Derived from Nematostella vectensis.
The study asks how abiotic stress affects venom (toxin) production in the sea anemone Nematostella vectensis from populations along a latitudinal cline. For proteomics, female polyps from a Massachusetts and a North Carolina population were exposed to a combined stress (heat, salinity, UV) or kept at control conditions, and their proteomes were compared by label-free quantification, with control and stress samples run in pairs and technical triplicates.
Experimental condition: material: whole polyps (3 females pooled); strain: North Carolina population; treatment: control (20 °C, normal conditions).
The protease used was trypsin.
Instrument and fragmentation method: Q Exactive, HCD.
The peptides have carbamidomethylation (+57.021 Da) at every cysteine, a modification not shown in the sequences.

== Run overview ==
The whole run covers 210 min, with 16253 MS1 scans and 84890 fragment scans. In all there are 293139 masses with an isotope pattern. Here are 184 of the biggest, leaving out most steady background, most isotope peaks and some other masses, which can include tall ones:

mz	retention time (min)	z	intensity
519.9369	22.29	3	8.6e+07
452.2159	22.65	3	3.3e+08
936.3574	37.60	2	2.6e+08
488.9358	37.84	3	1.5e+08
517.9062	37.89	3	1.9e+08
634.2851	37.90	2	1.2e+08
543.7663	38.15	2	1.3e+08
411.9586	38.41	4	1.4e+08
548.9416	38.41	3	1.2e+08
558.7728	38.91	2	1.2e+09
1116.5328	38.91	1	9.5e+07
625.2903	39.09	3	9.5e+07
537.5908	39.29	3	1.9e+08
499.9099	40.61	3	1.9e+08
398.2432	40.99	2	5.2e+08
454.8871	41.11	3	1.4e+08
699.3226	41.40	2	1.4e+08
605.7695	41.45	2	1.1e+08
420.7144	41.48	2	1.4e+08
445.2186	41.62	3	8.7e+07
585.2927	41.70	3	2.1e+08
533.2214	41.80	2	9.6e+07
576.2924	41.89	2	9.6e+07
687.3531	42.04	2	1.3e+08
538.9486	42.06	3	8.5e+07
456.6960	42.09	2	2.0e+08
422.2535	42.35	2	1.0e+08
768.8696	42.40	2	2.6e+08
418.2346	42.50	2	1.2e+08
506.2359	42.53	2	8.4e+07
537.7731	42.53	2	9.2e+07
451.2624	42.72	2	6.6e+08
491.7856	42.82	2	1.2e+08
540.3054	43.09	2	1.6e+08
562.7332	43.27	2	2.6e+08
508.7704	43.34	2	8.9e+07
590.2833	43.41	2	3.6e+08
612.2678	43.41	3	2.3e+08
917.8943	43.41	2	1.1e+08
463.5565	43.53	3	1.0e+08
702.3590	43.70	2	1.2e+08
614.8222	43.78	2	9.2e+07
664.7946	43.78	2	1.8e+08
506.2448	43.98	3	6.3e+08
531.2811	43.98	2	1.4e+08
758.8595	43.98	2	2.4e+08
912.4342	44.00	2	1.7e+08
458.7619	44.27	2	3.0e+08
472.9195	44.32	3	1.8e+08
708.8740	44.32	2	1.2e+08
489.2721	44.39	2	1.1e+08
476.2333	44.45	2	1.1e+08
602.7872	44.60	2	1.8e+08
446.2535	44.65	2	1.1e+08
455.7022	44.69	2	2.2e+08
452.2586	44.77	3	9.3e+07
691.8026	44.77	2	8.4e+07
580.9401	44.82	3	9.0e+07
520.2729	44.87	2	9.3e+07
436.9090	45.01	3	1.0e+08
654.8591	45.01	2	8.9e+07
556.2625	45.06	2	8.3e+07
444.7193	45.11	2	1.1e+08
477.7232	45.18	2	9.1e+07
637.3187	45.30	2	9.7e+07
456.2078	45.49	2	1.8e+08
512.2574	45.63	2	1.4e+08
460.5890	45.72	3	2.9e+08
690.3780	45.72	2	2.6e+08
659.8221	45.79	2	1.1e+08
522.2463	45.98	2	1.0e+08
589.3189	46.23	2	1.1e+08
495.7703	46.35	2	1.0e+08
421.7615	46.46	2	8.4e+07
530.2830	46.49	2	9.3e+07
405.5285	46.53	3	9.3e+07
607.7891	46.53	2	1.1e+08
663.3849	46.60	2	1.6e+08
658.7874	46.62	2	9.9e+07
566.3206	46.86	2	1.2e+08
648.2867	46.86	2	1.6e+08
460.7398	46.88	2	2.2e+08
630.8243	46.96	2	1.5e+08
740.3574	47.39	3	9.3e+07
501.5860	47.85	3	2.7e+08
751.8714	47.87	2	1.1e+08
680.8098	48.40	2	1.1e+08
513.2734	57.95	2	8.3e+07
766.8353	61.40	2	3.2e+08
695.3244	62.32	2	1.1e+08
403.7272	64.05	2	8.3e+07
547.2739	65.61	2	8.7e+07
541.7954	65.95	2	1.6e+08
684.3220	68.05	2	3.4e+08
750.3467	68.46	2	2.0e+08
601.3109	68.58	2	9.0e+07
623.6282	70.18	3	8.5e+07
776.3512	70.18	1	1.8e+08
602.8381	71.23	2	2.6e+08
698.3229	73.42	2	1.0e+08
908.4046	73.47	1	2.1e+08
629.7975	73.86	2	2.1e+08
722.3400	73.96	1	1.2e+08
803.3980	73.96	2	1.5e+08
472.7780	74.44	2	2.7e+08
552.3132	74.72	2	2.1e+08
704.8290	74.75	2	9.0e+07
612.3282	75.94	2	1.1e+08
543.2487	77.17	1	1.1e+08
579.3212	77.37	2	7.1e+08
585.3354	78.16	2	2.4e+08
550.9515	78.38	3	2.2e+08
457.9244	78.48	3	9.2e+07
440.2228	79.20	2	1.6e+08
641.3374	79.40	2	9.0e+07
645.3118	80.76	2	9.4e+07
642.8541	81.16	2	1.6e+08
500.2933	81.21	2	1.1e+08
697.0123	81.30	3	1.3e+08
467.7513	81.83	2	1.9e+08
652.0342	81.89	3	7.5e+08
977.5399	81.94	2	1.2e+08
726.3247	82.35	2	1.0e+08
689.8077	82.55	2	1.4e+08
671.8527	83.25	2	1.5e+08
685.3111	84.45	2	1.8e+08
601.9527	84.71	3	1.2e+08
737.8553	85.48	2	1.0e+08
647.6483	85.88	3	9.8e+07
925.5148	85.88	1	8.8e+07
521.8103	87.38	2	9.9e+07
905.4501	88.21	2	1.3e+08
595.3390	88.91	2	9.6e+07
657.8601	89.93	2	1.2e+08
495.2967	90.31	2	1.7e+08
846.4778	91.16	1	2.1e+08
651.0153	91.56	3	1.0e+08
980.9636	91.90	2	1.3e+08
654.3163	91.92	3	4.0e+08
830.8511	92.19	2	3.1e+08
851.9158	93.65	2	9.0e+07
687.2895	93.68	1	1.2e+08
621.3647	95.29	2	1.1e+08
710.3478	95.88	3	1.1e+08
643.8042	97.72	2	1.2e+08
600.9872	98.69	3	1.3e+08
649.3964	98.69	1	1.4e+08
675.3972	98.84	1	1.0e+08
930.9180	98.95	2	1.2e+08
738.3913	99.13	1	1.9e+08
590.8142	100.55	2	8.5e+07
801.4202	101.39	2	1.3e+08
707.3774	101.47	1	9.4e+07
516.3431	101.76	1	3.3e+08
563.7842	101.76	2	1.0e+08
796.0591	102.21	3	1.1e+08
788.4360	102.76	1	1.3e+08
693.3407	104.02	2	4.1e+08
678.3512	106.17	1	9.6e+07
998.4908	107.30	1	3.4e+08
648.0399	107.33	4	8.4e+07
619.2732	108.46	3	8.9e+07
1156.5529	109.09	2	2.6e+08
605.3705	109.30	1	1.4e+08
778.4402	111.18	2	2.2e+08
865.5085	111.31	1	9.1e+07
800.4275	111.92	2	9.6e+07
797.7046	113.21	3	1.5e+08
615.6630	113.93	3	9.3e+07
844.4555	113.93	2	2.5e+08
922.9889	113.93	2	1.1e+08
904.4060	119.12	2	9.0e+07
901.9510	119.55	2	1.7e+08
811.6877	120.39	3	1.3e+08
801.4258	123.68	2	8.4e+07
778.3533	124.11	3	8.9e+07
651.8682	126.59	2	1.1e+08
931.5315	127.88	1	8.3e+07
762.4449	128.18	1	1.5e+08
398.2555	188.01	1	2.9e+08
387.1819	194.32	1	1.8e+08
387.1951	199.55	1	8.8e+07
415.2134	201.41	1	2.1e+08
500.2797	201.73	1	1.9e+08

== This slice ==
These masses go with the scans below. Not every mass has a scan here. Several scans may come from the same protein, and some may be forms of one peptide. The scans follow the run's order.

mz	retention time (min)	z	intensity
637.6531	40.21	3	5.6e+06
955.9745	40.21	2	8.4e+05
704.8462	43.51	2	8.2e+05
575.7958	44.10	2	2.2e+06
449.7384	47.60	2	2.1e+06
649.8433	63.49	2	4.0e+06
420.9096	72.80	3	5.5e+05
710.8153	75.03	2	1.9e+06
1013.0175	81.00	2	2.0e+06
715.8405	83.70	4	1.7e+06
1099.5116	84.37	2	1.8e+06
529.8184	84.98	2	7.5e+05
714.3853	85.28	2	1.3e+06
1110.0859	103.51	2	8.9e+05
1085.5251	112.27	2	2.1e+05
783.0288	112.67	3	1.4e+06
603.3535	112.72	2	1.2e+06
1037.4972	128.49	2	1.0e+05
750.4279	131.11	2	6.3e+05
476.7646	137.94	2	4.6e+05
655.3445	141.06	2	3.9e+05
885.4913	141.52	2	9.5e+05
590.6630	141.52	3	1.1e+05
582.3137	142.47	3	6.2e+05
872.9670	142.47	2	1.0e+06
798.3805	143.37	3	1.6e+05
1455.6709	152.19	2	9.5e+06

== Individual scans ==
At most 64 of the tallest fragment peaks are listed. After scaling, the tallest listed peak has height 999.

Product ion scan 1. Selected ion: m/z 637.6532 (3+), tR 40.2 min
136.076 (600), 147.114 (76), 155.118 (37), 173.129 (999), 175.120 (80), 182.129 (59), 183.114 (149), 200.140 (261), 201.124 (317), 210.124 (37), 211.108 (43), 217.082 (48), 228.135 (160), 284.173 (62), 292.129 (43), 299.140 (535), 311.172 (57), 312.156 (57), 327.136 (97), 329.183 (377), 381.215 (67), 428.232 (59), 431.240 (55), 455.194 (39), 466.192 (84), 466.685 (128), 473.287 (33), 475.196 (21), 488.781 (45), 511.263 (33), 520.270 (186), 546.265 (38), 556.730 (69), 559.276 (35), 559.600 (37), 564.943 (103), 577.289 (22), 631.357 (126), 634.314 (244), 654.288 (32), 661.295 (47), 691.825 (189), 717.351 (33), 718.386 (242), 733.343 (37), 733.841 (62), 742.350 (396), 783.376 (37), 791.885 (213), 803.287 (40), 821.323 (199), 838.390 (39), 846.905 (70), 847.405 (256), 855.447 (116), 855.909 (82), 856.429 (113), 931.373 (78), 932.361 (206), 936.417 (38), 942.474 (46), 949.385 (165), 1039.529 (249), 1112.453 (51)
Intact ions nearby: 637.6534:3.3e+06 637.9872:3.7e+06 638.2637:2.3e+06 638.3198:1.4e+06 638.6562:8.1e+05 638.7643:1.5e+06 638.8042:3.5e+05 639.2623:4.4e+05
Interpreted peaks:
- 175.120: y1 +R
- 473.287: y4 +ANI
- 631.357: y6 +GT
- 718.386: y7 +S
- 855.447: y8 +H
- 428.232: y8++
- 942.474: y9 +S
- 1039.529: y10 +P
- 520.270: y10++
- 577.289: y11++ +N
- 634.314: y13++ +GG
- 691.825: y14++ +D
- 742.350: y15++ +T
- 791.885: y16++ +V
- 855.909: y17++ +Q
- 201.124: b2 +TV
- 329.183: b3 +Q
- 511.263: y10-H2O++
- 733.343: y15-H2O++
- 733.841: y15-NH3++
- 783.376: y16-NH3++
- 846.905: y17-H2O++
- 847.405: y17-NH3++
- 183.114: b2-H2O
- 311.172: b3-H2O
- 312.156: b3-NH3
- 173.129: a2
- 200.140: internal VQ-CO
- 217.082: internal TD
- 228.135: internal VQ
ID: TVQVTDGGNPSHSGTANIR
ID confidence: 99%
Source protein: Cadherin 1 (A0A4Y6A8A5)

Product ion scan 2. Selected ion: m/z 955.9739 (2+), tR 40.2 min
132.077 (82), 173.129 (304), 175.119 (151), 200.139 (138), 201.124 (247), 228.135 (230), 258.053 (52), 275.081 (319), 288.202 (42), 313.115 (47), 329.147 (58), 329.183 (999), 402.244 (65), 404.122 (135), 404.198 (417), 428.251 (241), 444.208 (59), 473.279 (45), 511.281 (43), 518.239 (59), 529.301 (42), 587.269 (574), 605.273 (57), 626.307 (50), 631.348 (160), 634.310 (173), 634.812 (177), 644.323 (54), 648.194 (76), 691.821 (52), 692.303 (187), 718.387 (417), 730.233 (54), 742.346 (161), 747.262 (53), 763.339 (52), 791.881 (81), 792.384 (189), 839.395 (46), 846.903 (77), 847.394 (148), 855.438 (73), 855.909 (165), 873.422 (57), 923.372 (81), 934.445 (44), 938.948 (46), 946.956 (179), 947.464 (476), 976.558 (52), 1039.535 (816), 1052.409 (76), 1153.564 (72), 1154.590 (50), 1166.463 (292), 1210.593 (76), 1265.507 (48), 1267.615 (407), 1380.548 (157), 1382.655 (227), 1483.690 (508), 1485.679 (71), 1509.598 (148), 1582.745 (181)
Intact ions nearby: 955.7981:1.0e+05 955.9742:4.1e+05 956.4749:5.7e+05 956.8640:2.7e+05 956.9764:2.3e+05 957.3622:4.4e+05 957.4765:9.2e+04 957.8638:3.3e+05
Same neutral mass as scan 1, at another charge and at about the same time. Shared peaks include that scan's y7, y8, y10, y13++, y14++, y15++, y16++ and y17++.
Interpreted peaks:
- 175.119: y1 +R
- 288.202: y2 +I
- 402.244: y3 +N
- 473.279: y4 +A
- 631.348: y6 +GT
- 718.387: y7 +S
- 855.438: y8 +H
- 1039.535: y10 +PS
- 1153.564: y11 +N
- 1210.593: y12 +G
- 1267.615: y13 +G
- 634.310: y13++
- 1382.655: y14 +D
- 691.821: y14++
- 1483.690: y15 +T
- 742.346: y15++
- 1582.745: y16 +V
- 791.881: y16++
- 855.909: y17++ +Q
- 201.124: b2 +TV
- 329.183: b3 +Q
- 428.251: b4 +V
- 529.301: b5 +T
- 644.323: b6 +D
- 846.903: y17-H2O++
- 847.394: y17-NH3++
- 511.281: b5-H2O
- 626.307: b6-H2O
- 173.129: a2
- 946.956: p-H2O++
- 947.464: p-NH3++
- 200.139: internal VQ-CO
- 228.135: internal VQ
- 444.208: internal QVTD
- 634.812: y13++ isotope
ID: TVQVTDGGNPSHSGTANIR
ID confidence: 99%
Source protein: Cadherin 1 (A0A4Y6A8A5)

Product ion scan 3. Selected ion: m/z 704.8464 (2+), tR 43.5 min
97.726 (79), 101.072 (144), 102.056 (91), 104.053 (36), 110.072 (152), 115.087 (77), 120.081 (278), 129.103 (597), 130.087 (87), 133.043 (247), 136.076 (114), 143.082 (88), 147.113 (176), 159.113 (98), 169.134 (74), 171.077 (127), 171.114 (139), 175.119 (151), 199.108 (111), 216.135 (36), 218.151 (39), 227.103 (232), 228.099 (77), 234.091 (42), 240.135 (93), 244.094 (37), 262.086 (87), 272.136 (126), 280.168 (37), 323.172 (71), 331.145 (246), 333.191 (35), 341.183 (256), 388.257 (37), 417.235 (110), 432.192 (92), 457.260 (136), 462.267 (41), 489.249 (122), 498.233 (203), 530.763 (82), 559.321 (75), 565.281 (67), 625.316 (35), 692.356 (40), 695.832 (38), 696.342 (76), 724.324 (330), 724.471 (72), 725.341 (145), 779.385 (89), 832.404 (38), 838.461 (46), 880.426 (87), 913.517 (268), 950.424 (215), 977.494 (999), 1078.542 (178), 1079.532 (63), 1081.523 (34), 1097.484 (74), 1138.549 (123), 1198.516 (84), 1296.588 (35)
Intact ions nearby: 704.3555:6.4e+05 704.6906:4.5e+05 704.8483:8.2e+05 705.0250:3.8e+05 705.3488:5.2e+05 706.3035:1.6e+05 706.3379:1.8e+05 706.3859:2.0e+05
Interpreted peaks:
- 175.119: y1 +R
- 462.267: y4 +SSI
- 692.356: y6 +TE
- 779.385: y7 +S
- 880.426: y8 +T
- 977.494: y9 +P
- 489.249: y9++
- 1078.542: y10 +T
- 171.114: b2 +LG
- 331.145: b3 +C
- 432.192: b4 +T
- 530.763: y10-H2O++
- 695.832: p-H2O++
- 102.056: immonium E
- 133.043: immonium C(cam)
ID: LGCTPTSTESSIR
ID confidence: 99%
Source protein: Protein kinase C (NEMVEDRAFT_v1g245970, A7SL27)

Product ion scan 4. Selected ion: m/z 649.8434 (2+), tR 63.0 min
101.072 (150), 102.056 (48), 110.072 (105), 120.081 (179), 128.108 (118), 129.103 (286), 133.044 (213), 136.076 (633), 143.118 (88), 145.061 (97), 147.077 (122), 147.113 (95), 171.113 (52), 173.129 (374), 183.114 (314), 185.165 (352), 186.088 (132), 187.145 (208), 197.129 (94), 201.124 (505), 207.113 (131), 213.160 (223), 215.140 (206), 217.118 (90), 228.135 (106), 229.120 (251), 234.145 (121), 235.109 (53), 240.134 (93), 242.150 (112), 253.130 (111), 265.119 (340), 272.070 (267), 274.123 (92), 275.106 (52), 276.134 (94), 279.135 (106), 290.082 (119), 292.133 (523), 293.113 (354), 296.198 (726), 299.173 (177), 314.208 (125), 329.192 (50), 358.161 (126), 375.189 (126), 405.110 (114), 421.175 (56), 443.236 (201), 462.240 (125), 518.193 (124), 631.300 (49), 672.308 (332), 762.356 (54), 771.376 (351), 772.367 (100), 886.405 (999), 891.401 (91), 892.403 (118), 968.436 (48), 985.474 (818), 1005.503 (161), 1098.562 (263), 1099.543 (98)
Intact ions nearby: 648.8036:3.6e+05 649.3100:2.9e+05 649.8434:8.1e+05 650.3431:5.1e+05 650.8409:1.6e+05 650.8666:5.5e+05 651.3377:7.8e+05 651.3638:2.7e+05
Interpreted peaks:
- 329.192: y3 +GPR
- 443.236: y4 +N
- 672.308: y6 +ND
- 771.376: y7 +V
- 886.405: y8 +D
- 985.474: y9 +V
- 1098.562: y10 +I
- 201.124: b2 +VT
- 314.208: b3 +I
- 968.436: y9-NH3
- 183.114: b2-H2O
- 296.198: b3-H2O
- 173.129: a2
ID: VTIVDVNDNGPR
ID confidence: 99%
Source protein: Cadherin 1 (A0A4Y6A8A5)

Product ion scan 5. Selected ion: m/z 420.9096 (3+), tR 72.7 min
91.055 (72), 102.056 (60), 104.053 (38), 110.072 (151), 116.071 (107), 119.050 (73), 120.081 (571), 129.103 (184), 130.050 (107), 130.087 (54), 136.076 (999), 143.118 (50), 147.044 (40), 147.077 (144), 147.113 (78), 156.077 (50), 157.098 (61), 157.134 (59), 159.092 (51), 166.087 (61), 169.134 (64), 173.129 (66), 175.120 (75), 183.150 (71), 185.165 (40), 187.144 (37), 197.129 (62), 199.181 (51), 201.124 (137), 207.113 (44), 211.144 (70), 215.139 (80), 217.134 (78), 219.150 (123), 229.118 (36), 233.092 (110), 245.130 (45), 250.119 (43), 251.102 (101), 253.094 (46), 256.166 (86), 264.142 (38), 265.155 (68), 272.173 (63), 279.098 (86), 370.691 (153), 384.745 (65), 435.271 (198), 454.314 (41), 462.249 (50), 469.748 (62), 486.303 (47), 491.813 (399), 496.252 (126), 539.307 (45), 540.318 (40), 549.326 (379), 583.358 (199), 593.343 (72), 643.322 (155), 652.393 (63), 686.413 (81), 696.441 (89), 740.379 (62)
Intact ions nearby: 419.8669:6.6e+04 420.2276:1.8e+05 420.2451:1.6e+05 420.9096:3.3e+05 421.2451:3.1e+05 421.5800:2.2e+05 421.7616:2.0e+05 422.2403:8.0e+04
Interpreted peaks:
- 175.120: y1 +R
- 272.173: y2 +P
- 384.745: y6++
- 435.271: y7++ +T
- 491.813: y8++ +L
- 549.326: y9++ +D
- 279.098: b2 +YD
- 539.307: y4-NH3
- 652.393: y5-NH3
- 540.318: y9-H2O++
- 251.102: a2
- 136.076: immonium Y
ID: YDLTVLQRPR
ID confidence: 99%
Source protein: Cadherin 1 (A0A4Y6A8A5)

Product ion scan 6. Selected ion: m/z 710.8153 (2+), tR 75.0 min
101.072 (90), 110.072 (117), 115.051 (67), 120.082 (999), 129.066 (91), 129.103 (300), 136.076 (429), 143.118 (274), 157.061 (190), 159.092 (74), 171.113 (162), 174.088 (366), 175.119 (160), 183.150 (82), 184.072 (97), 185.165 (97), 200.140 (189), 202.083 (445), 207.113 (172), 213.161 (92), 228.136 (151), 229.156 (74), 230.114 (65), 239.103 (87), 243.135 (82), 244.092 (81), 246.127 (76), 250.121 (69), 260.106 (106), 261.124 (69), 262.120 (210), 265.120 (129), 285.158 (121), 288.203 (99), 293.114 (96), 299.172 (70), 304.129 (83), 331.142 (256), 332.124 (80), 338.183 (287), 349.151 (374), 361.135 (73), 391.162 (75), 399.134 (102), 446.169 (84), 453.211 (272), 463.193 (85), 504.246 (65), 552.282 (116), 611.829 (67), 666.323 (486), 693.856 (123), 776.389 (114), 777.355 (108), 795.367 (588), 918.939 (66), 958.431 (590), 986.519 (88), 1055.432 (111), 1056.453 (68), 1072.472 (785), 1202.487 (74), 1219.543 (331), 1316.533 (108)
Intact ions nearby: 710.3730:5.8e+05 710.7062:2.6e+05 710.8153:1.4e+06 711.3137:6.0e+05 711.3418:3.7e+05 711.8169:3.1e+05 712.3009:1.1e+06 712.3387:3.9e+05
Interpreted peaks:
- 338.183: y2 +RY
- 453.211: y3 +D
- 552.282: y4 +V
- 666.323: y5 +N
- 795.367: y6 +E
- 958.431: y7 +Y
- 1072.472: y8 +N
- 1219.543: y9 +F
- 202.083: b2 +NS
- 349.151: b3 +F
- 463.193: b4 +N
- 777.355: y6-H2O
- 184.072: b2-H2O
- 331.142: b3-H2O
- 332.124: b3-NH3
- 446.169: b4-NH3
- 174.088: a2
- 244.092: internal EN
- 262.120: internal FN
- 265.120: internal YE-CO
- 293.114: internal YE
- 120.082: immonium F
- 136.076: immonium Y
ID: NSFNYENVDRY
ID confidence: 99%
Source protein: Cadherin 1 (A0A4Y6A8A5)

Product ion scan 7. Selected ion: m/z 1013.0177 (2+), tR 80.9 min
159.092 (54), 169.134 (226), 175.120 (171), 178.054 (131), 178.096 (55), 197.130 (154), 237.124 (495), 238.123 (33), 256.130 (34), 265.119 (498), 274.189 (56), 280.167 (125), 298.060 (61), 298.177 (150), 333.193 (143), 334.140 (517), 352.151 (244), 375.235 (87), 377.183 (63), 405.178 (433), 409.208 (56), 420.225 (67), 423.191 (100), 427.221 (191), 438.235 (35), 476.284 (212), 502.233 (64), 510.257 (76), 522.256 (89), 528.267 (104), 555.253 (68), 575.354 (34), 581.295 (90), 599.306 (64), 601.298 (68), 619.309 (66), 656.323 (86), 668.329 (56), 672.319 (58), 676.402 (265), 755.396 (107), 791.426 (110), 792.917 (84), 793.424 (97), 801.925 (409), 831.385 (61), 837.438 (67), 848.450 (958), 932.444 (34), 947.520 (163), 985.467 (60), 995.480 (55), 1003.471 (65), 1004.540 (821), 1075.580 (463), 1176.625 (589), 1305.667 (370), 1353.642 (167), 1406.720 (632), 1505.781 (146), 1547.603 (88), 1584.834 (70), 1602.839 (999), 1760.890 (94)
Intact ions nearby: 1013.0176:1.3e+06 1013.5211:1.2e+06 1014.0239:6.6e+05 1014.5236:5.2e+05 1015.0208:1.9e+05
Interpreted peaks:
- 175.120: y1 +R
- 274.189: y2 +V
- 375.235: y3 +T
- 476.284: y4 +T
- 575.354: y5 +V
- 676.402: y6 +T
- 791.426: y7 +D
- 848.450: y8 +G
- 947.520: y9 +V
- 1004.540: y10 +G
- 1075.580: y11 +A
- 1176.625: y12 +T
- 1305.667: y13 +E
- 1406.720: y14 +T
- 1505.781: y15 +V
- 1602.839: y16 +P
- 801.925: y16++
- 837.438: y17++ +A
- 265.119: b2 +TY
- 352.151: b3 +S
- 423.191: b4 +A
- 619.309: b6 +PV
- 1584.834: y16-H2O
- 792.917: y16-H2O++
- 334.140: b3-H2O
- 405.178: b4-H2O
- 502.233: b5-H2O
- 601.298: b6-H2O
- 831.385: b8-H2O
- 932.444: b9-H2O
- 1003.471: b10-H2O
- 237.124: a2
- 169.134: internal PV-CO
- 197.130: internal PV
- 256.130: internal SAP
- 280.167: internal PVT-H2O
- 298.177: internal PVT
- 427.221: internal PVTE
- 528.267: internal PVTET
- 599.306: internal PVTETA
- 793.424: y16-H2O++ isotope
ID: TYSAPVTETAGVGDTVTTVR
ID confidence: 99%
Source protein: Cadherin 1 (A0A4Y6A8A5)

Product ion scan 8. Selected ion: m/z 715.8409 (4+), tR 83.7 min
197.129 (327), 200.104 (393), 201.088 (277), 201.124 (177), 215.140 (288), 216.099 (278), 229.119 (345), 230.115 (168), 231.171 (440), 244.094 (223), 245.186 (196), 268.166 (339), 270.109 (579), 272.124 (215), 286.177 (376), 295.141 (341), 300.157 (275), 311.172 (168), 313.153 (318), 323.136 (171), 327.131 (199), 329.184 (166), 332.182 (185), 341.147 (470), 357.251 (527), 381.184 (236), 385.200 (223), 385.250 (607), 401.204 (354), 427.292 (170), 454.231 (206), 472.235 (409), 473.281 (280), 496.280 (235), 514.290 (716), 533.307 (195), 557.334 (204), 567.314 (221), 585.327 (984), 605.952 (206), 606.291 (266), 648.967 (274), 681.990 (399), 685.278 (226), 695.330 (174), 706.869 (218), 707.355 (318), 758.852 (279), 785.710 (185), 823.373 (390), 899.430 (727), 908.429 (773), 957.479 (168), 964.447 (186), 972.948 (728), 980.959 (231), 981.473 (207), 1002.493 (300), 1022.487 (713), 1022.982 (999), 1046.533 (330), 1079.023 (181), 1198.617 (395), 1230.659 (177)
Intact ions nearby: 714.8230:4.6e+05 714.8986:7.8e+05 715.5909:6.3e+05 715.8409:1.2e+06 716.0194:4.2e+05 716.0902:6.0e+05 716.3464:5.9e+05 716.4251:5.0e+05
Interpreted peaks:
- 533.307: y5
- 758.852: y13++
- 823.373: y14++ +E
- 908.429: y16++ +GL
- 605.952: y16+++
- 972.948: y17++ +E
- 648.967: y17+++
- 1022.487: y18++ +V
- 681.990: y18+++
- 1079.023: y19++ +I
- 1002.493: y9-H2O
- 606.291: y11-NH3++
- 270.109: b3-H2O
- 341.147: b4-H2O
- 685.278: b7-H2O
- 230.115: internal GTA
- 300.157: internal EGL
- 311.172: internal NTI-H2O
- 329.184: internal NTI
- 1022.982: y18++ isotope
ID: EGTAENTIVEGLEQCHATDRDTSGIR as its M+1 isotope
ID confidence: 90%
Source protein: Cadherin 1 (A0A4Y6A8A5)

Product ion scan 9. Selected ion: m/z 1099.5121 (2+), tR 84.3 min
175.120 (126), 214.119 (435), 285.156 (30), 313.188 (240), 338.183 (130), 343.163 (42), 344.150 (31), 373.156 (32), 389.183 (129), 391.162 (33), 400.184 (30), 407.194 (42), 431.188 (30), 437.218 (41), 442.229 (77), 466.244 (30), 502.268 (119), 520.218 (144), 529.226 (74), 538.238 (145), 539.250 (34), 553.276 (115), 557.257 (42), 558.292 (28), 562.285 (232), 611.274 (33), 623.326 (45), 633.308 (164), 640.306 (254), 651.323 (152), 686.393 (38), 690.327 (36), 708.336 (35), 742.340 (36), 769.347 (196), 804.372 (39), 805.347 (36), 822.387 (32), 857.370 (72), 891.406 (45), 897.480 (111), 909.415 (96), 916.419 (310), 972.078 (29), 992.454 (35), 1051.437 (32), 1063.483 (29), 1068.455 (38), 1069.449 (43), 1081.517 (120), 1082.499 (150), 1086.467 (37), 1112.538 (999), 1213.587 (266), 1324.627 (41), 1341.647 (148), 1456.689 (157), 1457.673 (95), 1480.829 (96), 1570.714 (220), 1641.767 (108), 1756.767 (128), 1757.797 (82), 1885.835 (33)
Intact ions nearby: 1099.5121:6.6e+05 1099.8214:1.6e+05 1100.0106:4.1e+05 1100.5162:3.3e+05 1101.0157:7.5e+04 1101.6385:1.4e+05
Interpreted peaks:
- 175.120: y1 +R
- 338.183: y2 +Y
- 466.244: y3 +Q
- 553.276: y4 +S
- 640.306: y5 +S
- 769.347: y6 +E
- 916.419: y7 +F
- 1112.538: y9 +PV
- 1213.587: y10 +T
- 1341.647: y11 +Q
- 1456.689: y12 +D
- 1570.714: y13 +N
- 1641.767: y14 +A
- 1756.767: y15 +D
- 1885.835: y16 +E
- 214.119: b2 +VN
- 313.188: b3 +V
- 442.229: b4 +E
- 557.257: b5 +D
- 742.340: b7 +AN
- 857.370: b8 +D
- 1086.467: b10 +QT
- 1324.627: y11-NH3
- 539.250: b5-H2O
- 611.274: b6-NH3
- 1068.455: b10-H2O
- 1069.449: b10-NH3
- 343.163: internal NVE
ID: VNVEDANDQTPVFESSQYR
ID confidence: 99%
Source protein: Cadherin 1 (A0A4Y6A8A5)

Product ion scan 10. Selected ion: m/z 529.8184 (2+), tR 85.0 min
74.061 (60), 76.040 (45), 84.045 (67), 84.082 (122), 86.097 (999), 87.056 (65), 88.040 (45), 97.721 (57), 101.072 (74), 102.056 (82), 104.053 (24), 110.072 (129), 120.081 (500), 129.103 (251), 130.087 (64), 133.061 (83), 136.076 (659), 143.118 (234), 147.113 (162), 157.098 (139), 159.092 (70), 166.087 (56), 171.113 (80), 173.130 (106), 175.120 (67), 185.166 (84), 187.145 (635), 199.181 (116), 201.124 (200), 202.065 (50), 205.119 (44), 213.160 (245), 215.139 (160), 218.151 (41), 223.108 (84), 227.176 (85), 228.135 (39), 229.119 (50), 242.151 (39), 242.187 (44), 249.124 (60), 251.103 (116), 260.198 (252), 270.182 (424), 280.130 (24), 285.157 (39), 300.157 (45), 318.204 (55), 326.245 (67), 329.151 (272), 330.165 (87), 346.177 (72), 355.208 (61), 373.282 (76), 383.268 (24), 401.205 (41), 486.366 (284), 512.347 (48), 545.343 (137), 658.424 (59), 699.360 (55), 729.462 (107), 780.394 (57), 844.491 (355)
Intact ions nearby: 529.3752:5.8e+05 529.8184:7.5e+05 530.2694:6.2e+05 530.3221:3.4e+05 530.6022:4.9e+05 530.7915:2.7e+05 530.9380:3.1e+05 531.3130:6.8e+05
Interpreted peaks:
- 175.120: y1 +R
- 545.343: y5
- 658.424: y6 +I
- 729.462: y7 +A
- 844.491: y8 +D
- 215.139: b2 +TI
- 330.165: b3 +D
- 401.205: b4 +A
- 74.061: a1
- 187.145: a2
- 270.182: internal GVI
- 300.157: internal IDA
- 86.097: immonium L/I
- 88.040: immonium D
ID: TIDAITGVIR
ID confidence: 70%
Source protein: Cadherin 1 (A0A4Y6A8A5), if the peptide is right

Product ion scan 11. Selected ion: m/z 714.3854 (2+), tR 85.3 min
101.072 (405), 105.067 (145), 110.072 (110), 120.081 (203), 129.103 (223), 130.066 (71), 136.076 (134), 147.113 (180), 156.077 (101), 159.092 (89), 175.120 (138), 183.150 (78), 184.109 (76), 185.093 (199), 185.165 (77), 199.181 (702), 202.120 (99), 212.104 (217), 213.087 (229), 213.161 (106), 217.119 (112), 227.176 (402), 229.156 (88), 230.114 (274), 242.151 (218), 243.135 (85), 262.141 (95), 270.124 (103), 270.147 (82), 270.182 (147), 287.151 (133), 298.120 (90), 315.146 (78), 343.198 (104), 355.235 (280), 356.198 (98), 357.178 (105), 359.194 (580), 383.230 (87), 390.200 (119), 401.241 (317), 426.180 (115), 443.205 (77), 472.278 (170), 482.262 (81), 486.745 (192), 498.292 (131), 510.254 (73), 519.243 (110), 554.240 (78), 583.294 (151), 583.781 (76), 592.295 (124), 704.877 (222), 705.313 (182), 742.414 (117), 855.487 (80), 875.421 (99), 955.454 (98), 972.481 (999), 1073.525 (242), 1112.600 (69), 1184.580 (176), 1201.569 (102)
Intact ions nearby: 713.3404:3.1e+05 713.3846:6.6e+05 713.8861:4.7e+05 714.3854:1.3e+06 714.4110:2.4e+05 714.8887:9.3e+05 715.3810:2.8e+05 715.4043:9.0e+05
Interpreted peaks:
- 147.113: y1 +K
- 390.200: y3 +NE
- 519.243: y4 +E
- 705.313: y5 +W
- 875.421: y7 +GL
- 972.481: y8 +P
- 486.745: y8++
- 1073.525: y9 +T
- 227.176: b2 +II
- 355.235: b3 +Q
- 129.103: y1-H2O
- 955.454: y8-NH3
- 592.295: y10-H2O++
- 199.181: a2
- 343.198: internal IQT
- 101.072: immonium Q
- 159.092: immonium W
ID: IIQTPGLWENEK
ID confidence: 99%
Source protein: small monomeric GTPase (NEMVEDRAFT_v1g184492, A7S1E6)

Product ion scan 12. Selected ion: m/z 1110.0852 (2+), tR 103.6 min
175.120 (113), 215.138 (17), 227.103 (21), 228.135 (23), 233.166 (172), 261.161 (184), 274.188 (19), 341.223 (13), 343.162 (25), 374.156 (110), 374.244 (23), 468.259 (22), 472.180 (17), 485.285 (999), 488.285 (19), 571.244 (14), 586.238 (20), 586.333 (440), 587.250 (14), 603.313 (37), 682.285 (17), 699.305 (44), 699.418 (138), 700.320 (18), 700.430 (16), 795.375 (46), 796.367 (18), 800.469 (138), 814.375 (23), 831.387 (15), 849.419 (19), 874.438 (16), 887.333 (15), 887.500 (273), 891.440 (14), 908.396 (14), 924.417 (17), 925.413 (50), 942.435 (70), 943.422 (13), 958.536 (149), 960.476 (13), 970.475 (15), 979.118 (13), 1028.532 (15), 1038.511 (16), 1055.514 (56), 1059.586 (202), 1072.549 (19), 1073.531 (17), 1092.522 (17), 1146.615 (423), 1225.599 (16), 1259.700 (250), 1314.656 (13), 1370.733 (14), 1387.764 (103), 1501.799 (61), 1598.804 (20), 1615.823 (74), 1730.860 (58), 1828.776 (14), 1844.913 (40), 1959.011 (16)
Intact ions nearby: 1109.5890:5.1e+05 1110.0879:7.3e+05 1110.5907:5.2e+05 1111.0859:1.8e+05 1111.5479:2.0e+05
Interpreted peaks:
- 175.120: y1 +R
- 274.188: y2 +V
- 485.285: y4 +PN
- 586.333: y5 +T
- 699.418: y6 +L
- 800.469: y7 +T
- 887.500: y8 +S
- 958.536: y9 +A
- 1059.586: y10 +T
- 1146.615: y11 +S
- 1259.700: y12 +L
- 1387.764: y13 +Q
- 1501.799: y14 +N
- 1615.823: y15 +N
- 1730.860: y16 +D
- 1844.913: y17 +N
- 261.161: b2 +FI
- 374.244: b3 +L
- 488.285: b4 +N
- 603.313: b5 +D
- 1072.549: b9
- 468.259: y4-NH3
- 1370.733: y13-NH3
- 1598.804: y15-NH3
- 814.375: b7-NH3
- 942.435: b8-NH3
- 1055.514: b9-NH3
- 1314.656: b12-NH3
- 233.166: a2
- 215.138: internal TL
- 228.135: internal LN
- 341.223: internal ILN
- 343.162: internal LND
- 472.180: internal DNNQ
ID: FILNDNNQLSTASTLTPNVR as its M+1 isotope
ID confidence: 99%
Source protein: Cadherin 1 (A0A4Y6A8A5)

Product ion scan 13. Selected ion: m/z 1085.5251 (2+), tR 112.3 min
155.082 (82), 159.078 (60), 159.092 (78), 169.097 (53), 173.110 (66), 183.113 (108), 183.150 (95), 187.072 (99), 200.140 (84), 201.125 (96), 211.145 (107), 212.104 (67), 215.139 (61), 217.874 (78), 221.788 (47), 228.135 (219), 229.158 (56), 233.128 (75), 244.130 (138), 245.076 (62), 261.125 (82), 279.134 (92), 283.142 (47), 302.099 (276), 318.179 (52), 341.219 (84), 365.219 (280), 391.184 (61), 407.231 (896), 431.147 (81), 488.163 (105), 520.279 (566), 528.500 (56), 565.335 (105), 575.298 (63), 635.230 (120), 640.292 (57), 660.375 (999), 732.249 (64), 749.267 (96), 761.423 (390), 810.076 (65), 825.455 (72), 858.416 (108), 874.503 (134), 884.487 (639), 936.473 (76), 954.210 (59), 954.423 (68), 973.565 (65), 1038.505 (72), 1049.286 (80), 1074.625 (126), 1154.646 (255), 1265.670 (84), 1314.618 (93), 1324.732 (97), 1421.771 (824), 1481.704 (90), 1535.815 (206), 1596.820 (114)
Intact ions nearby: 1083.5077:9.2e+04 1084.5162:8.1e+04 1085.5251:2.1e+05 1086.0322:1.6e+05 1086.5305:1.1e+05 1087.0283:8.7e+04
Interpreted peaks:
- 407.231: y3 +PYK
- 660.375: y6 +PGV
- 761.423: y7 +T
- 874.503: y8 +I
- 973.565: y9 +V
- 1074.625: y10 +T
- 1324.732: y12 +SY
- 1421.771: y13 +P
- 1535.815: y14 +N
- 187.072: b2 +DA
- 302.099: b3 +D
- 431.147: b4 +E
- 488.163: b5 +G
- 635.230: b6 +F
- 749.267: b7 +N
- 732.249: b7-NH3
- 159.078: a2
- 155.082: internal PG
- 183.113: internal TV-H2O
- 201.125: internal TV
- 212.104: internal NP
- 215.139: internal IT
- 233.128: internal PY-CO
- 245.076: internal DE
- 261.125: internal PY
ID: DADEGFNPSYTVITPGVPYK
ID confidence: 99%
Source protein: Cadherin 1 (A0A4Y6A8A5)

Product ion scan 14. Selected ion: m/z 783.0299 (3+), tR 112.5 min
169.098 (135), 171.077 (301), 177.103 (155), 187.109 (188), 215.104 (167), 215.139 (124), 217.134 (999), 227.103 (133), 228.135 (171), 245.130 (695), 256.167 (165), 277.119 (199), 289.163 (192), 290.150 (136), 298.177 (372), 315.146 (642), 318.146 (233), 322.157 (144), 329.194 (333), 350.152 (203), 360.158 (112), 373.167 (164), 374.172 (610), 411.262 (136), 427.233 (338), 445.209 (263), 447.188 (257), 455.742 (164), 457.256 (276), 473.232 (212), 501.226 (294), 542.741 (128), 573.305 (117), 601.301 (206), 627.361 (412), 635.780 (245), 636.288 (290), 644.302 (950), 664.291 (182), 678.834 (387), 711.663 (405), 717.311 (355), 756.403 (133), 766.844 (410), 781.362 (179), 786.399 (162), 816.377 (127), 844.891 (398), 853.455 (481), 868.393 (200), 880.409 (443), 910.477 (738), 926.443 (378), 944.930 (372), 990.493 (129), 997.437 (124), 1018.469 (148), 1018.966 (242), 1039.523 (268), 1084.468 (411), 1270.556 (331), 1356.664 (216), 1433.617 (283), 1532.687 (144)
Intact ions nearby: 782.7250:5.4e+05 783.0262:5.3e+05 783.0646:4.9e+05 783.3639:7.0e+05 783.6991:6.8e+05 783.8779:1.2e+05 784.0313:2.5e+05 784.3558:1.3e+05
Interpreted peaks:
- 289.163: y3 +GGR
- 644.302: y6 +PEE
- 781.362: y7 +H
- 868.393: y8 +S
- 997.437: y9 +E
- 1084.468: y10 +S
- 542.741: y10++
- 1270.556: y11 +W
- 635.780: y11++
- 1433.617: y12 +Y
- 717.311: y12++
- 1532.687: y13 +V
- 766.844: y13++
- 816.377: y14++ +V
- 844.891: y15++ +G
- 880.409: y16++ +A
- 944.930: y17++ +E
- 1018.469: y18++ +F
- 711.663: y19+++ +P
- 215.104: b2 +VD
- 187.109: a2
- 228.135: internal AGV
- 256.167: internal GVV
- 360.158: internal DPF
- 374.172: internal PFE
- 445.209: internal PFEA
- 601.301: internal PFEAGV
- 1018.966: y18++ isotope
ID: VDPFEAGVVYWSESHPEEGGR
ID confidence: 75%

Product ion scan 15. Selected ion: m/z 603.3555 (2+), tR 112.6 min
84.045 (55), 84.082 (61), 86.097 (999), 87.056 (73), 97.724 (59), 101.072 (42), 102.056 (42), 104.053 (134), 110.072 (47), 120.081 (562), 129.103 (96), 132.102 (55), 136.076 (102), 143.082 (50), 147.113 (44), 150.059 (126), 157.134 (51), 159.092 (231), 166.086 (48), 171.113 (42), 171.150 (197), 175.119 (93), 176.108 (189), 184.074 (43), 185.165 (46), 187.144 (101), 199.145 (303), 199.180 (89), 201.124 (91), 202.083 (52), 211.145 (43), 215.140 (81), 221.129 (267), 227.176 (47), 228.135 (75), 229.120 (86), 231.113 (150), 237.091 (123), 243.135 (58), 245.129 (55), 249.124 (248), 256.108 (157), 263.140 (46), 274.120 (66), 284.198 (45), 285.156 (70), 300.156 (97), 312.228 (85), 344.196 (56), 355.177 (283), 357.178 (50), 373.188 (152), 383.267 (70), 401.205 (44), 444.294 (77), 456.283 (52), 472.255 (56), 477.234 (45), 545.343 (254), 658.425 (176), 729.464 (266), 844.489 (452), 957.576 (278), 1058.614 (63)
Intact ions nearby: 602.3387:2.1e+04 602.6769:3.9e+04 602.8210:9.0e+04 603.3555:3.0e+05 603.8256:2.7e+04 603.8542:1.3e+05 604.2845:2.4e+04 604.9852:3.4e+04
Interpreted peaks:
- 175.119: y1 +R
- 444.294: y4 +GVI
- 545.343: y5 +T
- 658.425: y6 +I
- 729.464: y7 +A
- 844.489: y8 +D
- 957.576: y9 +I
- 1058.614: y10 +T
- 249.124: b2 +FT
- 477.234: b4 +ID
- 231.113: b2-H2O
- 344.196: b3-H2O
- 221.129: a2
- 187.144: internal TI-CO
- 201.124: internal ID-CO
- 215.140: internal TI
- 229.120: internal ID
- 300.156: internal IDA
- 401.205: internal TIDA
- 86.097: immonium L/I
- 120.081: immonium F
ID: FTIDAITGVIR
ID confidence: 99%
Source protein: Cadherin 1 (A0A4Y6A8A5)

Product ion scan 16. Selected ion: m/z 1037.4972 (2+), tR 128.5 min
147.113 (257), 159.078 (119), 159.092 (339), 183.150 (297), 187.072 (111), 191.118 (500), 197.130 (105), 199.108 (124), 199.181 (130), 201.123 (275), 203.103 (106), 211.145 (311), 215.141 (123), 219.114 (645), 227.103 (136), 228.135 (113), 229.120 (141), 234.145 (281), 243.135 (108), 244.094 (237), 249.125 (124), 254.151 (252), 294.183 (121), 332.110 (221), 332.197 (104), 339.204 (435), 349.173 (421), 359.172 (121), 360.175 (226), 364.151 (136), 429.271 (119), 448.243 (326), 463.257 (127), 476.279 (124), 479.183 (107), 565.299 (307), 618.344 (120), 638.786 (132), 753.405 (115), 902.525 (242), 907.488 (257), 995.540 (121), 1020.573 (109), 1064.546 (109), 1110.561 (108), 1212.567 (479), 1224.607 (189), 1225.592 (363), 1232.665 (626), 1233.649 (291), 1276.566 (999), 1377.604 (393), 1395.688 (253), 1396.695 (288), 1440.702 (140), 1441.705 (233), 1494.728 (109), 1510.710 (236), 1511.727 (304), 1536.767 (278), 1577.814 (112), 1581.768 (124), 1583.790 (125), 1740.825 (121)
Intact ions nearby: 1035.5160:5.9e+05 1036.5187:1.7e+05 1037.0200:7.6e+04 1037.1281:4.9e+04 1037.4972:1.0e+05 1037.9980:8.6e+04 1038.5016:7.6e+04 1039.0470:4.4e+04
Interpreted peaks:
- 147.113: y1 +K
- 294.183: y2 +F
- 565.299: y5 +GVD
- 907.488: y9
- 1020.573: y10 +I
- 1232.665: y12 +PD
- 1494.728: y14 +FD
- 249.125: b2 +FT
- 364.151: b3 +D
- 479.183: b4 +D
- 1577.814: y15-H2O
ID: FTDDTFDPDIGATIGVDFK
ID confidence: 99%
Source protein: small monomeric GTPase (NEMVEDRAFT_v1g184492, A7S1E6)

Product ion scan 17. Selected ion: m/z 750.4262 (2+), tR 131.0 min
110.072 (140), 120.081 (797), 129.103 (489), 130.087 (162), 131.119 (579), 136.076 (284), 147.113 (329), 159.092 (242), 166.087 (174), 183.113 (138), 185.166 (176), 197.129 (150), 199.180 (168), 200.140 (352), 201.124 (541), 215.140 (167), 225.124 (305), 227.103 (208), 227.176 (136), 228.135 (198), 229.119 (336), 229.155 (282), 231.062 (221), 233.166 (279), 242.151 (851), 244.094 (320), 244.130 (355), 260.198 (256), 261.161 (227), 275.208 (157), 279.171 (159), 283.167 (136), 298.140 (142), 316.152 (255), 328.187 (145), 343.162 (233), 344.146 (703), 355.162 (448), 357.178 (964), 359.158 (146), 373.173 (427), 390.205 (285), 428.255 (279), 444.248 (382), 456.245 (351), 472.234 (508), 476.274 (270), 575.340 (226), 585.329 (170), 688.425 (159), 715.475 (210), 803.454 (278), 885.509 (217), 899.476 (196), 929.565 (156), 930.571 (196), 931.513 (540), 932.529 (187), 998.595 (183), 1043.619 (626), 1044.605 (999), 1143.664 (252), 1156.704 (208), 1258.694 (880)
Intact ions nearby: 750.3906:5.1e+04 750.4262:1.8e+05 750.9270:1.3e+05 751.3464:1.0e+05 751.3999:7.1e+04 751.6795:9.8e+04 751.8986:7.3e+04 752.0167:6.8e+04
Interpreted peaks:
- 147.113: y1 +K
- 275.208: y2 +K
- 715.475: y6
- 929.565: y8 +DV
- 1043.619: y9 +N
- 1156.704: y10 +L
- 231.062: b2 +DD
- 344.146: b3 +L
- 129.103: y1-H2O
- 130.087: y1-NH3
- 316.152: a3
ID: DDLLNDVVELVKK
ID confidence: 90%
Source protein: Protein kinase C and casein kinase substrate in neurons protein 1 (NEMVEDRAFT_v1g229120, A7S0K6)

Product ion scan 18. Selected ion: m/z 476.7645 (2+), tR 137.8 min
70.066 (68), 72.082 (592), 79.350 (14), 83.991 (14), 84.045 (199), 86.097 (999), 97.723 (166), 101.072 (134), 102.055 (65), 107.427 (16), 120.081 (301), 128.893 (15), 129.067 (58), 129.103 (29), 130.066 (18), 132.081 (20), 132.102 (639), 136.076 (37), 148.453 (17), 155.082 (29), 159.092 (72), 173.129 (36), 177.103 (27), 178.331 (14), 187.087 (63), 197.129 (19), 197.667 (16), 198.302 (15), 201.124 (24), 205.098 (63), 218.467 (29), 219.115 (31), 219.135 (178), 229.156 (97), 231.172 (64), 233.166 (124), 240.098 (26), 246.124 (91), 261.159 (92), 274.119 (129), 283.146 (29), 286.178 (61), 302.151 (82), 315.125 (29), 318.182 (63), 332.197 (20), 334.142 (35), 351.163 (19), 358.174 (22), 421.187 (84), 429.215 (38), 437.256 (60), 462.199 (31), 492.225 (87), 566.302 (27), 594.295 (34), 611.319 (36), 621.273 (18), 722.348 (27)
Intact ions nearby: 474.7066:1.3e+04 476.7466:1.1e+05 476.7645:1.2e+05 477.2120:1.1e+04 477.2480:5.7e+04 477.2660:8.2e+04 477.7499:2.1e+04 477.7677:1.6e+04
Interpreted peaks: nothing assigned
ID: no reliable match

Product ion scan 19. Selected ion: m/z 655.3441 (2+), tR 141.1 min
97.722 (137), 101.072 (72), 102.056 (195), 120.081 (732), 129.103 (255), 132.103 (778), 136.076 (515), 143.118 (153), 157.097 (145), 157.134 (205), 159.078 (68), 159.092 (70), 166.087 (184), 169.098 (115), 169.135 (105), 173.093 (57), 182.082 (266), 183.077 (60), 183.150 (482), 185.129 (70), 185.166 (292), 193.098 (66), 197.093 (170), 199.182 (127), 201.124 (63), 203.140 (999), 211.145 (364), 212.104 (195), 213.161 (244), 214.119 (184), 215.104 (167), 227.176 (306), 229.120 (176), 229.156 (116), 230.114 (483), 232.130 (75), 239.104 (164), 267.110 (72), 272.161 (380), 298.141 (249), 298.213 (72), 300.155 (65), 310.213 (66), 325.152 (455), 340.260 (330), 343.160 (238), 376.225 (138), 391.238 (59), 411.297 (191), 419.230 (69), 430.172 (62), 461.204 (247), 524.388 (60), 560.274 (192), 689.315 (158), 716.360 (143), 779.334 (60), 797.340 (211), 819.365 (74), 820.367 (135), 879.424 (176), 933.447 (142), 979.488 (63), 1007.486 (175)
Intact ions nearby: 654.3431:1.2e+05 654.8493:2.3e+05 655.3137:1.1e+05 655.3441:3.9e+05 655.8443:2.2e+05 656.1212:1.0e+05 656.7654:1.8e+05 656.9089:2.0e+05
Interpreted peaks:
- 132.103: y1 +L
- 203.140: y2 +A
- 159.078: b2 +TG
- 272.161: b3 +L
- 419.230: b4 +F
- 716.360: b7 +PAE
- 879.424: b8 +Y
- 185.129: y2-H2O
- 391.238: a4
- 298.141: internal PAE
- 300.155: internal VEA
- 461.204: internal PAEY
- 560.274: internal PAEYV
- 689.315: internal PAEYVE
- 102.056: immonium E
- 120.081: immonium F
- 136.076: immonium Y
ID: TGLFPAEYVEAL
ID confidence: 99%
Source protein: Protein kinase C and casein kinase substrate in neurons protein 1 (NEMVEDRAFT_v1g229120, A7S0K6)

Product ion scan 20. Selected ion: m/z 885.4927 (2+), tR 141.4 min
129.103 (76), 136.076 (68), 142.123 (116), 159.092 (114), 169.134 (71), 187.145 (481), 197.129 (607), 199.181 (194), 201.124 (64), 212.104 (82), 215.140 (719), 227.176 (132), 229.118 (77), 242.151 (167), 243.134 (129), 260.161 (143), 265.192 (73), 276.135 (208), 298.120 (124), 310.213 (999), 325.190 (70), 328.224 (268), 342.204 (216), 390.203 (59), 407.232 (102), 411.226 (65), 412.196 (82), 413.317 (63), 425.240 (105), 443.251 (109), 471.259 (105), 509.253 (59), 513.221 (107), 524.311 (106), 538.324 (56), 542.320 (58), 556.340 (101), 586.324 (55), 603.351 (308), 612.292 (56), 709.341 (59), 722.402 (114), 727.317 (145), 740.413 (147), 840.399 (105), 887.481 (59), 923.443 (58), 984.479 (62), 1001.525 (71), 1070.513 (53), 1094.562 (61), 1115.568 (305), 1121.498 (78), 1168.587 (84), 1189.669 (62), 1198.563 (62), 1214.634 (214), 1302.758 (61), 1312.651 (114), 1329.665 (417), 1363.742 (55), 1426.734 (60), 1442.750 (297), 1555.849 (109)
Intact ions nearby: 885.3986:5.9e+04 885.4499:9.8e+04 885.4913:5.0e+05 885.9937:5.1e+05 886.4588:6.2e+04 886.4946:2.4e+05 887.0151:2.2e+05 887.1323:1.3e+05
Interpreted peaks:
- 260.161: y2 +QL
- 407.232: y3 +F
- 603.351: y5 +PV
- 740.413: y6 +H
- 887.481: y7 +F
- 1001.525: y8 +N
- 1115.568: y9 +N
- 1214.634: y10 +V
- 1329.665: y11 +D
- 1442.750: y12 +L
- 1555.849: y13 +I
- 215.140: b2 +IT
- 328.224: b3 +I
- 556.340: b5 +LD
- 1363.742: b12
- 242.151: y2-H2O
- 243.134: y2-NH3
- 390.203: y3-NH3
- 586.324: y5-NH3
- 1312.651: y11-NH3
- 197.129: b2-H2O
- 310.213: b3-H2O
- 538.324: b5-H2O
- 187.145: a2
- 199.181: internal IL-CO
- 201.124: internal LD-CO
- 227.176: internal IL
- 229.118: internal LD
- 276.135: internal FQ
- 342.204: internal ILD
- 443.251: internal TILD
- 513.221: internal NNFH
ID: ITILDVNNFHPVFQL
ID confidence: 99%
Source protein: Cadherin 1 (A0A4Y6A8A5)

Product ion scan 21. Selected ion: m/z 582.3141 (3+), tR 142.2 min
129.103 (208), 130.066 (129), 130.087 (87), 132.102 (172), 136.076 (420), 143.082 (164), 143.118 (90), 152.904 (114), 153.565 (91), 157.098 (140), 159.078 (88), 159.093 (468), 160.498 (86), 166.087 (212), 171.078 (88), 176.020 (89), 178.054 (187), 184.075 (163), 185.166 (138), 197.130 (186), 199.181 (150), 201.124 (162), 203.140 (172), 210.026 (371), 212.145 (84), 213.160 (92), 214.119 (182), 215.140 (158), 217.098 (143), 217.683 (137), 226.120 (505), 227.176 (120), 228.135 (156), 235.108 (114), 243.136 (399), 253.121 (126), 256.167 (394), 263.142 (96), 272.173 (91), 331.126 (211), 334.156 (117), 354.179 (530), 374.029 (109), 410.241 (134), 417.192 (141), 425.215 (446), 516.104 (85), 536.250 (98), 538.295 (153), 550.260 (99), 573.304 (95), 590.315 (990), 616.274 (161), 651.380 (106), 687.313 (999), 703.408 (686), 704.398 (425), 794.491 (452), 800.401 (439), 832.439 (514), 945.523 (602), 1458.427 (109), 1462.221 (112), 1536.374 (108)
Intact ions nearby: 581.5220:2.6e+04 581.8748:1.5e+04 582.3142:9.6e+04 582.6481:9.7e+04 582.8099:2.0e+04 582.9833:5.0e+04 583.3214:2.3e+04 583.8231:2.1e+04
Interpreted peaks:
- 590.315: y5
- 703.408: y6 +I
- 832.439: y7 +E
- 945.523: y8 +L
- 616.274: b5
- 687.313: b6 +A
- 800.401: b7 +I
- 129.103: y1-H2O
- 130.087: y1-NH3
- 243.136: y4-H2O++
- 235.108: a2
- 331.126: internal SEN
- 354.179: internal PQQ
- 425.215: internal PQQA
- 651.380: internal PQQAIL
ID: FDPQQAILEISENLK
ID confidence: 90%
Source protein: Cadherin 1 (A0A4Y6A8A5)

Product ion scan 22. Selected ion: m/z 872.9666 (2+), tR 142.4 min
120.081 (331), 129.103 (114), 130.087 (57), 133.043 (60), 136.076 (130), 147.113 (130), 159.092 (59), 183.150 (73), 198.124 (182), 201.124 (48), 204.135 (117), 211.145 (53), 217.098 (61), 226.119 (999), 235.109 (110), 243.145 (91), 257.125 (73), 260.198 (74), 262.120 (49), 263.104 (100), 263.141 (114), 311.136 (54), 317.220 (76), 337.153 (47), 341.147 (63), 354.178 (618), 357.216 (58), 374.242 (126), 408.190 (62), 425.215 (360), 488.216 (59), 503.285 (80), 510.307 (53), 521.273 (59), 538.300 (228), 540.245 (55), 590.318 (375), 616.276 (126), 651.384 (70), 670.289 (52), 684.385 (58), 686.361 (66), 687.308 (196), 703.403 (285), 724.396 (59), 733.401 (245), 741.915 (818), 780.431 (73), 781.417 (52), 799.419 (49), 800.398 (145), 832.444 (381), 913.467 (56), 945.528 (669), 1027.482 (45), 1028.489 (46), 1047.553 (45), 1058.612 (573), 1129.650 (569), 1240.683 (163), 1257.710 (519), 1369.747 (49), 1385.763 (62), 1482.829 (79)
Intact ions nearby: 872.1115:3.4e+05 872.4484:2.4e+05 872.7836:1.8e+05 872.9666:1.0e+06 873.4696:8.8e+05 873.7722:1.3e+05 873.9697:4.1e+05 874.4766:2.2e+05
The same neutral mass as scan 21, in a different charge state and at about the same time. Recurring here: that scan's b5, b6, b7, y5, y6, y7 and y8.
Interpreted peaks:
- 147.113: y1 +K
- 260.198: y2 +L
- 374.242: y3 +N
- 503.285: y4 +E
- 590.318: y5 +S
- 703.403: y6 +I
- 832.444: y7 +E
- 945.528: y8 +L
- 1058.612: y9 +I
- 1129.650: y10 +A
- 1257.710: y11 +Q
- 1385.763: y12 +Q
- 1482.829: y13 +P
- 741.915: y13++
- 263.104: b2 +FD
- 488.216: b4 +PQ
- 616.276: b5 +Q
- 687.308: b6 +A
- 800.398: b7 +I
- 129.103: y1-H2O
- 130.087: y1-NH3
- 357.216: y3-NH3
- 1240.683: y11-NH3
- 684.385: y12-H2O++
- 733.401: y13-NH3++
- 670.289: b6-NH3
- 235.109: a2
- 198.124: internal PQ-CO
- 201.124: internal IS
- 226.119: internal PQ
- 257.125: internal QQ
- 341.147: internal DPQ
- 354.178: internal PQQ
- 425.215: internal PQQA
- 538.300: internal PQQAI
- 651.384: internal PQQAIL
- 120.081: immonium F
ID: FDPQQAILEISENLK
ID confidence: 99%
Source protein: Cadherin 1 (A0A4Y6A8A5)

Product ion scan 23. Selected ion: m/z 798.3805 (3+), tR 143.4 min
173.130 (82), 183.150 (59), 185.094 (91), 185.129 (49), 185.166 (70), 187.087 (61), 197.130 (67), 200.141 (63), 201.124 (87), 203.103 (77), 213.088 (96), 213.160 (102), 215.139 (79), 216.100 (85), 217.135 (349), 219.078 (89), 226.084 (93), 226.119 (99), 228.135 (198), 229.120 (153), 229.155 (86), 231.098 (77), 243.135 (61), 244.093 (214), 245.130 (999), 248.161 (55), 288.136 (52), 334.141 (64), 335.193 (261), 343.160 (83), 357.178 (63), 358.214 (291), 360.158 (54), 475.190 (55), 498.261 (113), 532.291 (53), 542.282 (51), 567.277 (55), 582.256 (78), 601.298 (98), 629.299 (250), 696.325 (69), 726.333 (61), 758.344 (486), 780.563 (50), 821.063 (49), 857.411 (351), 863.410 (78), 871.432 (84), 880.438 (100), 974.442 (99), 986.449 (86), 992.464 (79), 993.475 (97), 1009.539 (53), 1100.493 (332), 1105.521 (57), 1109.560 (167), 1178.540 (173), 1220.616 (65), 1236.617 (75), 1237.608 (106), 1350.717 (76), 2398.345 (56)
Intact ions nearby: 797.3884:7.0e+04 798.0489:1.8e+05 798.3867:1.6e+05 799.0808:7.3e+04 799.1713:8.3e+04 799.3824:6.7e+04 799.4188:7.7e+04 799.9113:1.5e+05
Interpreted peaks:
- 248.161: y2 +TK
- 335.193: y3 +S
- 498.261: y4 +Y
- 629.299: y5 +M
- 758.344: y6 +E
- 857.411: y7 +V
- 986.449: y8 +E
- 1100.493: y9 +N
- 231.098: b2 +ET
- 863.410: b7
- 992.464: b8 +E
- 1178.540: b9 +W
- 213.088: b2-H2O
- 360.158: b3-H2O
- 475.190: b4-H2O
- 974.442: b8-H2O
- 203.103: a2
- 343.160: internal NEV
- 357.178: internal LNE
- 993.475: b8 isotope
ID: ETFDKLEEWLNEVEMYSTK as its M+2 isotope
ID confidence: 99%
Source protein: small monomeric GTPase (NEMVEDRAFT_v1g184492, A7S1E6)

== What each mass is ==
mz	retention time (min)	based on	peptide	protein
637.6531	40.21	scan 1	TVQVTDGGNPSHSGTANIR	Cadherin 1 (A0A4Y6A8A5)
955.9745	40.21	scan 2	TVQVTDGGNPSHSGTANIR	Cadherin 1 (A0A4Y6A8A5)
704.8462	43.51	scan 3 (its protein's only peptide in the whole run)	LGCTPTSTESSIR	Protein kinase C (A7SL27) (rests on one peptide)
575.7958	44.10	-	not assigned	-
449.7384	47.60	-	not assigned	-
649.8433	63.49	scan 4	VTIVDVNDNGPR	Cadherin 1 (A0A4Y6A8A5)
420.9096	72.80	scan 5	YDLTVLQRPR	Cadherin 1 (A0A4Y6A8A5)
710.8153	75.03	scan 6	NSFNYENVDRY	Cadherin 1 (A0A4Y6A8A5)
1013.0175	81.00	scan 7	TYSAPVTETAGVGDTVTTVR	Cadherin 1 (A0A4Y6A8A5)
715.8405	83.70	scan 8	EGTAENTIVEGLEQCHATDRDTSGIR as its M+1 isotope	Cadherin 1 (A0A4Y6A8A5)
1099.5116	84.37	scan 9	VNVEDANDQTPVFESSQYR	Cadherin 1 (A0A4Y6A8A5)
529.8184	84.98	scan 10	TIDAITGVIR (uncertain)	Cadherin 1 (A0A4Y6A8A5), if the peptide is right
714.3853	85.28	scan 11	IIQTPGLWENEK	small monomeric GTPase (A7S1E6)
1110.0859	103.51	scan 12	FILNDNNQLSTASTLTPNVR as its M+1 isotope	Cadherin 1 (A0A4Y6A8A5)
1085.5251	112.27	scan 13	DADEGFNPSYTVITPGVPYK	Cadherin 1 (A0A4Y6A8A5)
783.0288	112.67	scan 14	VDPFEAGVVYWSESHPEEGGR (uncertain)	-
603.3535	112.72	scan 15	FTIDAITGVIR	Cadherin 1 (A0A4Y6A8A5)
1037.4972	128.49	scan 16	FTDDTFDPDIGATIGVDFK	small monomeric GTPase (A7S1E6)
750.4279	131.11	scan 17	DDLLNDVVELVKK	Protein kinase C and casein kinase substrate in neurons protein 1 (A7S0K6)
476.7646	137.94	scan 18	not assigned	-
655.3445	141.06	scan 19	TGLFPAEYVEAL	Protein kinase C and casein kinase substrate in neurons protein 1 (A7S0K6)
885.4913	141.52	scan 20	ITILDVNNFHPVFQL	Cadherin 1 (A0A4Y6A8A5)
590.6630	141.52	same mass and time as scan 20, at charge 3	ITILDVNNFHPVFQL	Cadherin 1 (A0A4Y6A8A5)
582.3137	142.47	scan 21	FDPQQAILEISENLK	Cadherin 1 (A0A4Y6A8A5)
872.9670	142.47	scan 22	FDPQQAILEISENLK	Cadherin 1 (A0A4Y6A8A5)
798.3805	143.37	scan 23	ETFDKLEEWLNEVEMYSTK as its M+2 isotope	small monomeric GTPase (A7S1E6)
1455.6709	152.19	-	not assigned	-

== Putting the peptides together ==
- Scans 1, 2, 4, 5, 6, 7, 8, 9, 12, 13, 15, 20, 21 and 22: 12 peptides of Cadherin 1 (A0A4Y6A8A5). These scans cover residues 95-104, 117-131, 143-168, 219-256, 297-307, 478-492, 615-634, 747-757, 949-968, 1099-1110 and 1225-1244 of its 4356 residues. Scan 10 may belong here too.
- Scans 11, 16 and 23: 3 peptides of small monomeric GTPase (NEMVEDRAFT_v1g184492, A7S1E6). These scans cover residues 28-46, 94-112 and 169-180 of its 204 residues.
- Scans 17 and 19: 2 peptides of Protein kinase C and casein kinase substrate in neurons protein 1 (NEMVEDRAFT_v1g229120, A7S0K6). These scans cover residues 105-117 and 428-439 of its 439 residues.